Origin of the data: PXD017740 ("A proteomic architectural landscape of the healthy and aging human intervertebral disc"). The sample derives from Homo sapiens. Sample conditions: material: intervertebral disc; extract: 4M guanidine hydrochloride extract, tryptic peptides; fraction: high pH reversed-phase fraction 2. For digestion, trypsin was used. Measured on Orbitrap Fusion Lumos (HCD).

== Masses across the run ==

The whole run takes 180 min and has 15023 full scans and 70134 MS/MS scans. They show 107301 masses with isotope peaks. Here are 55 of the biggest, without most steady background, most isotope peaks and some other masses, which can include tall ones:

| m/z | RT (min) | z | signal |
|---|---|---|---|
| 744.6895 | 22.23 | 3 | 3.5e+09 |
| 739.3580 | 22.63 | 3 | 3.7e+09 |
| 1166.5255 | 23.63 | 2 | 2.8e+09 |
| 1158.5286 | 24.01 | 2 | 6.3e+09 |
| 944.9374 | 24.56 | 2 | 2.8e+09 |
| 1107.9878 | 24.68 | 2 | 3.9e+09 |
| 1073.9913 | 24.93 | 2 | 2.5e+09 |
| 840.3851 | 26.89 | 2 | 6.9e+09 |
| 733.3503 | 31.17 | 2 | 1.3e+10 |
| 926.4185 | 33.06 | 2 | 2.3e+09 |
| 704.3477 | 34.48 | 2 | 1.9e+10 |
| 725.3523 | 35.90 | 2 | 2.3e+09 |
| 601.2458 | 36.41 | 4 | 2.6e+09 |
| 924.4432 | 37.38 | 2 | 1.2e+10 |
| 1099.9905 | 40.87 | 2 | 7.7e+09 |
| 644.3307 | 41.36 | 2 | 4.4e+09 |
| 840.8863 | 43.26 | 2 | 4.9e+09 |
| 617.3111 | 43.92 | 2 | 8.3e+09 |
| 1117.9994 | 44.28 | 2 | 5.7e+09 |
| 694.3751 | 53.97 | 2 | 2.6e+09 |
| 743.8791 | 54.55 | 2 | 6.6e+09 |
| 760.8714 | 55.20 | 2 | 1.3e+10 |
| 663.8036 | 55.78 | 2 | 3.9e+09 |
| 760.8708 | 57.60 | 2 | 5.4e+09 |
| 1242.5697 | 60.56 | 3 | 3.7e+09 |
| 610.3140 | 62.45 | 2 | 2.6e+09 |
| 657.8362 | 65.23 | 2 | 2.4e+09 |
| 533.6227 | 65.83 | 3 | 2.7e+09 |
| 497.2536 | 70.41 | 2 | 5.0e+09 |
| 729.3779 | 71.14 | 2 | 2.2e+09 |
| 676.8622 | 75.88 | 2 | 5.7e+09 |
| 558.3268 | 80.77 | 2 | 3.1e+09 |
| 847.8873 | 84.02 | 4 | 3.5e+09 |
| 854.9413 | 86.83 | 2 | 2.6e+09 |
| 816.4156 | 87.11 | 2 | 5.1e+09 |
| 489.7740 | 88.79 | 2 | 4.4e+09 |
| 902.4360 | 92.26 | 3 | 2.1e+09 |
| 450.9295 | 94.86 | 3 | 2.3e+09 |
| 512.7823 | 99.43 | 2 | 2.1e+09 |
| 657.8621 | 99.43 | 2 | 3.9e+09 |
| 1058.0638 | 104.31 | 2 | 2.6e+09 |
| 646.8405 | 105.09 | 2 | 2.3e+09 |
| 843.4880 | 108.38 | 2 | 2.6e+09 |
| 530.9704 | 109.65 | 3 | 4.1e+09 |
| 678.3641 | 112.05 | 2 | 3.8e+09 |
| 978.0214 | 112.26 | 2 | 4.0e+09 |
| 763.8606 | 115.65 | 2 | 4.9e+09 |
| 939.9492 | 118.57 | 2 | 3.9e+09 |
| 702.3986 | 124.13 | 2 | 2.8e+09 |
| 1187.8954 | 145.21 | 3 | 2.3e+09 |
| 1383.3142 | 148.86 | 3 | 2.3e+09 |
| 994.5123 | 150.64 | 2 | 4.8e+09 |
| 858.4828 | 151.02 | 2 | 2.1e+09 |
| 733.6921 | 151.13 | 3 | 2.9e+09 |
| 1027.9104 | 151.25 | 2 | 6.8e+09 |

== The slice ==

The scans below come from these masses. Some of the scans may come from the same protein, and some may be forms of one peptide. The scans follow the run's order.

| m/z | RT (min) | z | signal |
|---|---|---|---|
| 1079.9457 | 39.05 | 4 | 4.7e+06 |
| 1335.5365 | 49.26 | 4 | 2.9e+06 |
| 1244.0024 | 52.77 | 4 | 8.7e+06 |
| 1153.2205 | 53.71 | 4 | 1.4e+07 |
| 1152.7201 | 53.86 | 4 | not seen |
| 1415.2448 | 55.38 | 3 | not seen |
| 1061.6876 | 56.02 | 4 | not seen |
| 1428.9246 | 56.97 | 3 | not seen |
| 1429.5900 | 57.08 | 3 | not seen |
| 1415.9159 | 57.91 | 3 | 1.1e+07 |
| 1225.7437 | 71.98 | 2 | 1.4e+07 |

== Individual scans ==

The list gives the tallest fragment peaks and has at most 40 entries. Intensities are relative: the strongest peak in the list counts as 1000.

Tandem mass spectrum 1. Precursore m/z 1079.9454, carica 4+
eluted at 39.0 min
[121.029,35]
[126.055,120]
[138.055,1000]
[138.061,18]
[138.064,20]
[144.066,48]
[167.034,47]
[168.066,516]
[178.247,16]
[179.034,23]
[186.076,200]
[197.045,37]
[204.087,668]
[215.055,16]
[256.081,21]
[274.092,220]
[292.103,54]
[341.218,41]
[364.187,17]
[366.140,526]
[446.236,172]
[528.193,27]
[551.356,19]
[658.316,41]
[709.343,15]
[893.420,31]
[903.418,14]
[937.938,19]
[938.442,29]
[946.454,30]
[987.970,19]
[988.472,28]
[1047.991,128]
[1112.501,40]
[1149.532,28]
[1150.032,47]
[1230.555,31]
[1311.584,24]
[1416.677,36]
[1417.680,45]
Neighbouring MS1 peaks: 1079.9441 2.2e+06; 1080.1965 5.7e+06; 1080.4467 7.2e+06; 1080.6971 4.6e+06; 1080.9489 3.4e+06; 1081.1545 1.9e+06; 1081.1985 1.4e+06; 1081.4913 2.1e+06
Ion assignments: nothing assigned
Candidate sequences: unknown

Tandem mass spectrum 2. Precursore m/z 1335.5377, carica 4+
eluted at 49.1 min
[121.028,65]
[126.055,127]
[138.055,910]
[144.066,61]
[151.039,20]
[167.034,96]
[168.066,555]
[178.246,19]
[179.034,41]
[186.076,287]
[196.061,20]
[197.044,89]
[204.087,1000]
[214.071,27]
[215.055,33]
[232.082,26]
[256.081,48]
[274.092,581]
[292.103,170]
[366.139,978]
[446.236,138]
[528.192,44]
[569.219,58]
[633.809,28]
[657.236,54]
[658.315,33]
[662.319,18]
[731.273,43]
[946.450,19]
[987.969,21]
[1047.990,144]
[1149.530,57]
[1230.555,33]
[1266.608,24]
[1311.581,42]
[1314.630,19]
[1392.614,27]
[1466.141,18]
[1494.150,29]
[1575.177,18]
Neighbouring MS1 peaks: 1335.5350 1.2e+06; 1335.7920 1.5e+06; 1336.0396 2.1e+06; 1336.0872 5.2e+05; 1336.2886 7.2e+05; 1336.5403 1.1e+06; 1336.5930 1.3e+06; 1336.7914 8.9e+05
Ion assignments: nothing assigned
Candidate sequences: no reliable match

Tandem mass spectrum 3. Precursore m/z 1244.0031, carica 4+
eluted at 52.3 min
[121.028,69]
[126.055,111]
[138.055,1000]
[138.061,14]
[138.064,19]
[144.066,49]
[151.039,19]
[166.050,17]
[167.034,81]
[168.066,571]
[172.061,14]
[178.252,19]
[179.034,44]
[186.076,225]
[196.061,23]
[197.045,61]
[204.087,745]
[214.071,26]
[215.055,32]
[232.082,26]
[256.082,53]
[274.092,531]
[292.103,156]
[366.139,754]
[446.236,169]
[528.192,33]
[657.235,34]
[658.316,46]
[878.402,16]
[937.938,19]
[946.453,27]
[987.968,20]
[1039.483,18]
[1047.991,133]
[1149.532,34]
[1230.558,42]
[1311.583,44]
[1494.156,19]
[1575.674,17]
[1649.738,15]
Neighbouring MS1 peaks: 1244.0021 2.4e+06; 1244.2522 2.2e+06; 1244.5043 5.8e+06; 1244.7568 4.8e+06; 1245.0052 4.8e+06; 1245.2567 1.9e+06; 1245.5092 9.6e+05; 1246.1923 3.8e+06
Ion assignments: nothing assigned
Candidate sequences: none found

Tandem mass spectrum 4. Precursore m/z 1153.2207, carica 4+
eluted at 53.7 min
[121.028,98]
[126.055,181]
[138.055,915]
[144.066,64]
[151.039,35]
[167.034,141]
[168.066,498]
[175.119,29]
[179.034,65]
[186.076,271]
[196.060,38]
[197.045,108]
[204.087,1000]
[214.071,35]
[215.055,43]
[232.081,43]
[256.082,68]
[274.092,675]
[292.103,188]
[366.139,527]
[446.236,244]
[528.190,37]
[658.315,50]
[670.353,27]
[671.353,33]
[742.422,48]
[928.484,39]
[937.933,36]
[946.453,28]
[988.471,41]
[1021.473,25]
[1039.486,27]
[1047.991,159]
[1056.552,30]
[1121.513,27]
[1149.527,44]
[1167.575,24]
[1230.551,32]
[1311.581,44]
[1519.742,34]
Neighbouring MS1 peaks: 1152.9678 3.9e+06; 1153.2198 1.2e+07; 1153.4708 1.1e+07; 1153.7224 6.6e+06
Ion assignments:
175.119  y1+ +R
446.236  y4+ +PSS
658.315  y6+ +PD
671.353  b6+
138.055  HexNAc fragment oxonium
144.066  HexNAc fragment oxonium
168.066  HexNAc-2H2O oxonium
186.076  HexNAc-H2O oxonium
204.087  HexNAc oxonium
366.139  HexHexNAc oxonium
528.190  Hex2HexNAc oxonium
946.453  Y0++
1047.991  Y1++
1149.527  Y2++
1230.551  Y3++
1311.581  Y4++
Candidate sequences: {"TVYVHANQTGYPDPSSR, glycosylated (about 2718 Da of glycan, composition uncertain)": 0.90}

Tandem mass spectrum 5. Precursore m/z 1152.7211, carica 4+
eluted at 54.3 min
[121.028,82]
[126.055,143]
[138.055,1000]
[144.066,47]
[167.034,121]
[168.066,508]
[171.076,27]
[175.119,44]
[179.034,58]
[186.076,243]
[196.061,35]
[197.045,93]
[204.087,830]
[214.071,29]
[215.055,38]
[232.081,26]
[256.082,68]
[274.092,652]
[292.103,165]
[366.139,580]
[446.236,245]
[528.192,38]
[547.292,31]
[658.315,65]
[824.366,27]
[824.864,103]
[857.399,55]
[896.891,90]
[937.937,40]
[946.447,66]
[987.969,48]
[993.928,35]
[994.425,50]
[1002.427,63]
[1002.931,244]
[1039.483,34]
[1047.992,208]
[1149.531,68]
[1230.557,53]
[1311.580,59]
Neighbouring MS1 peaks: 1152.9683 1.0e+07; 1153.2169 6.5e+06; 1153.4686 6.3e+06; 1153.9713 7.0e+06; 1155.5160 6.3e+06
Ion assignments: nothing assigned
Candidate sequences: none found

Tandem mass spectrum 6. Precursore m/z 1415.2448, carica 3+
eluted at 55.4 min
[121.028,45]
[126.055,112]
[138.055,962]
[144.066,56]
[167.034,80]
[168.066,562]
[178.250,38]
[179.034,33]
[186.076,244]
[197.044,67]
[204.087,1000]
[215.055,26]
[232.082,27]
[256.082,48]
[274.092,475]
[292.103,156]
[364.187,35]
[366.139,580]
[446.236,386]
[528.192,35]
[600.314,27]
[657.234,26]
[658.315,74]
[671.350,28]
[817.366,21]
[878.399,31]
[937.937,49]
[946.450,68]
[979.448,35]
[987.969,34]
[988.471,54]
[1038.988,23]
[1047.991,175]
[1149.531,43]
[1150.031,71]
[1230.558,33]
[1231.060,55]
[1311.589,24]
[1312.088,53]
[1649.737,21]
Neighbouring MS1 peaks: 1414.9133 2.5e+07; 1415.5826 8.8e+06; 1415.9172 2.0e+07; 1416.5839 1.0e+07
Ion assignments:
446.236  y4+
658.315  y6+ +PD
878.399  y8+ +GY
979.448  y9+ +T
364.187  b3+ +TVY
600.314  b5+ +VH
671.350  b6+ +A
138.055  HexNAc fragment oxonium
144.066  HexNAc fragment oxonium
168.066  HexNAc-2H2O oxonium
186.076  HexNAc-H2O oxonium
204.087  HexNAc oxonium
274.092  NeuAc-H2O oxonium
292.103  NeuAc oxonium
366.139  HexHexNAc oxonium
528.192  Hex2HexNAc oxonium
657.234  HexHexNAcNeuAc oxonium
946.450  Y0++
1047.991  Y1++
1149.531  Y2++
1230.558  Y3++
1311.589  Y4++
1150.031  Y2++ M+1
1231.060  Y3++ M+1
1312.088  Y4++ M+1
Candidate sequences: {"TVYVHANQTGYPDPSSR carrying about 2352 Da of N-glycan of unsettled composition": 0.90}

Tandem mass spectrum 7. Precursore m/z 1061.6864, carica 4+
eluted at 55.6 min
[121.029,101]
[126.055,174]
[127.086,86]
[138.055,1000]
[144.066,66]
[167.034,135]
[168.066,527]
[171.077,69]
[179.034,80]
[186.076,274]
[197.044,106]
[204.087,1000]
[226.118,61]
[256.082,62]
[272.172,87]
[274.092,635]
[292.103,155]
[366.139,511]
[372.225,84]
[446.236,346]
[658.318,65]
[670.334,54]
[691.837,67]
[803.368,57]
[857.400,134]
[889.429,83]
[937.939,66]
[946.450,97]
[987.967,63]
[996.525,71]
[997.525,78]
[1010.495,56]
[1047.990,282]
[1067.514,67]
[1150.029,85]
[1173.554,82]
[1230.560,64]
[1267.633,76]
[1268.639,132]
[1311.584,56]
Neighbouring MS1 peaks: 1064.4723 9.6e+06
Ion assignments: nothing assigned
Candidate sequences: none found

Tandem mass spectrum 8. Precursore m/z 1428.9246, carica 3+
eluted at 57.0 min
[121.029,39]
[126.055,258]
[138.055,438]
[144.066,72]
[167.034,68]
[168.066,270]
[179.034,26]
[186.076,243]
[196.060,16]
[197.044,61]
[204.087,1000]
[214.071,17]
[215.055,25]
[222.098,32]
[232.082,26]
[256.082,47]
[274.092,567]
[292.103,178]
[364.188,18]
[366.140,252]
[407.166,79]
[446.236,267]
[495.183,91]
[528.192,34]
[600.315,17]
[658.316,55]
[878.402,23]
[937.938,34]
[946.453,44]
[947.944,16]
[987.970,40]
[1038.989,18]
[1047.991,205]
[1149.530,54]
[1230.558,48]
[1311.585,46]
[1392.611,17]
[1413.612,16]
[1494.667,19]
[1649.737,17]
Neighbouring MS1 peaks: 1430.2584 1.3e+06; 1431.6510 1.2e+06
Ion assignments:
446.236  y4+
658.316  y6+ +PD
878.402  y8+ +GY
364.188  b3+ +TVY
600.315  b5+ +VH
138.055  HexNAc fragment oxonium
144.066  HexNAc fragment oxonium
168.066  HexNAc-2H2O oxonium
186.076  HexNAc-H2O oxonium
204.087  HexNAc oxonium
274.092  NeuAc-H2O oxonium
292.103  NeuAc oxonium
366.140  HexHexNAc oxonium
528.192  Hex2HexNAc oxonium
946.453  Y0++
1047.991  Y1++
1149.530  Y2++
1230.558  Y3++
1311.585  Y4++
1392.611  Y5++
Candidate sequences: {"TVYVHANQTGYPDPSSR, glycosylated (about 2393 Da of glycan, composition uncertain)": 0.90}

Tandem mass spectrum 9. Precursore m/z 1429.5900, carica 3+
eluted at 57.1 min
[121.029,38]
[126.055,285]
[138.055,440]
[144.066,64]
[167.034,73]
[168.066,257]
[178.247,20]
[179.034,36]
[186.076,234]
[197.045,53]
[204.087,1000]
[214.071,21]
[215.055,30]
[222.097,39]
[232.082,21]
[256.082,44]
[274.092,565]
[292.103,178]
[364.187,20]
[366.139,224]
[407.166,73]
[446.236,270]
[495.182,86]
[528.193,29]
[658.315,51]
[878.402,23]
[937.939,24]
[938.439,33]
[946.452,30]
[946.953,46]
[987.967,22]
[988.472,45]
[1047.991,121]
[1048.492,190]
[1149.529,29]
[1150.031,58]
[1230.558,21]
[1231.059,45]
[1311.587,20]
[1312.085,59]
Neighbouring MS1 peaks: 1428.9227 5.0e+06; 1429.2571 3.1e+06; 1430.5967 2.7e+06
Ion assignments:
446.236  y4+
658.315  y6+ +PD
878.402  y8+ +GY
364.187  b3+ +TVY
138.055  HexNAc fragment oxonium
144.066  HexNAc fragment oxonium
168.066  HexNAc-2H2O oxonium
186.076  HexNAc-H2O oxonium
204.087  HexNAc oxonium
366.139  HexHexNAc oxonium
528.193  Hex2HexNAc oxonium
946.452  Y0++
1047.991  Y1++
1149.529  Y2++
1230.558  Y3++
1311.587  Y4++
946.953  Y0++ M+1
1048.492  Y1++ M+1
1150.031  Y2++ M+1
1231.059  Y3++ M+1
1312.085  Y4++ M+1
Candidate sequences: {"TVYVHANQTGYPDPSSR carrying about 2394 Da of N-glycan of unsettled composition, taking the precursor as the M+1 isotope peak": 0.90}

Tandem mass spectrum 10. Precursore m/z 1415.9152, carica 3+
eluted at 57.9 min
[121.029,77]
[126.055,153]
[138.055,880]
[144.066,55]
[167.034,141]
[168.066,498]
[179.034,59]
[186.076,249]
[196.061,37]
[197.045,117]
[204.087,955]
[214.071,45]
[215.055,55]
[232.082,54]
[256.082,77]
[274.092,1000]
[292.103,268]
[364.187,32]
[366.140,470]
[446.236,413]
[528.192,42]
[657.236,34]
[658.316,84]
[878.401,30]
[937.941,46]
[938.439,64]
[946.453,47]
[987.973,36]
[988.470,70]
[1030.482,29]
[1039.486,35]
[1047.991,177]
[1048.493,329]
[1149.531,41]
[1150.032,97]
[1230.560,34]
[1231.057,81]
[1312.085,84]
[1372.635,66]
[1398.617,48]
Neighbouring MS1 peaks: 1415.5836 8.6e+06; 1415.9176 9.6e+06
Ion assignments:
446.236  y4+
658.316  y6+ +PD
878.401  y8+ +GY
364.187  b3+ +TVY
138.055  HexNAc fragment oxonium
144.066  HexNAc fragment oxonium
168.066  HexNAc-2H2O oxonium
186.076  HexNAc-H2O oxonium
204.087  HexNAc oxonium
366.140  HexHexNAc oxonium
528.192  Hex2HexNAc oxonium
946.453  Y0++
1047.991  Y1++
1149.531  Y2++
1230.560  Y3++
1048.493  Y1++ M+1
1150.032  Y2++ M+1
1231.057  Y3++ M+1
Candidate sequences: {"TVYVHANQTGYPDPSSR carrying about 2353 Da of N-glycan of unsettled composition, taking the precursor as the M+1 isotope peak": 0.90}

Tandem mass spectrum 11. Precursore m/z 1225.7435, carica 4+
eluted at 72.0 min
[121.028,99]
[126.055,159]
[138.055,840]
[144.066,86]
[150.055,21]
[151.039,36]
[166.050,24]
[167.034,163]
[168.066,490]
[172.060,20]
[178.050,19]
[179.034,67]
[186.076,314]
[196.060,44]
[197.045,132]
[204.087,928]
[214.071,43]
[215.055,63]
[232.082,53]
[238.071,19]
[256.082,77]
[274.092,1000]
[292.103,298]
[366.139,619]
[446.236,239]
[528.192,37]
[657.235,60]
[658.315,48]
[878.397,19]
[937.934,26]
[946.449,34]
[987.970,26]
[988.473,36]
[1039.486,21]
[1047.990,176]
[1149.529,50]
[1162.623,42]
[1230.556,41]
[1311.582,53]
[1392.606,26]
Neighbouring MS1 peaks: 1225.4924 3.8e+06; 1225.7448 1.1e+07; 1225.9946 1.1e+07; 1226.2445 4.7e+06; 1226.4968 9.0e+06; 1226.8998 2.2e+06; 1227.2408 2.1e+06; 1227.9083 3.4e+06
Ion assignments: nothing assigned
Candidate sequences: none found

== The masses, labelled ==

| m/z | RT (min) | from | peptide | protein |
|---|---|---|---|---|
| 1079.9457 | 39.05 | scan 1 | unknown | - |
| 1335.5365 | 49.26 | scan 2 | unknown | - |
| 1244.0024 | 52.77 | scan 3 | unknown | - |
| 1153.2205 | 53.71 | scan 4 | TVYVHANQTGYPDPSSR with an N-glycan of about 2718 Da, composition not settled | ACAN |
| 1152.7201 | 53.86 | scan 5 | unknown | - |
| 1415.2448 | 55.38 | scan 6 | TVYVHANQTGYPDPSSR carrying about 2352 Da of N-glycan of unsettled composition | ACAN |
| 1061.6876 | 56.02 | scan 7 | unknown | - |
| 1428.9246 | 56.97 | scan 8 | TVYVHANQTGYPDPSSR carrying about 2393 Da of N-glycan of unsettled composition | ACAN |
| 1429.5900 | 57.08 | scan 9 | TVYVHANQTGYPDPSSR with an N-glycan of about 2394 Da, composition not settled, taking the precursor as the M+1 isotope peak | ACAN |
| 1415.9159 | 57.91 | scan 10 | TVYVHANQTGYPDPSSR with an N-glycan of about 2353 Da, composition not settled, taking the precursor as the M+1 isotope peak | ACAN |
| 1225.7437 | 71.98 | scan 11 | unknown | - |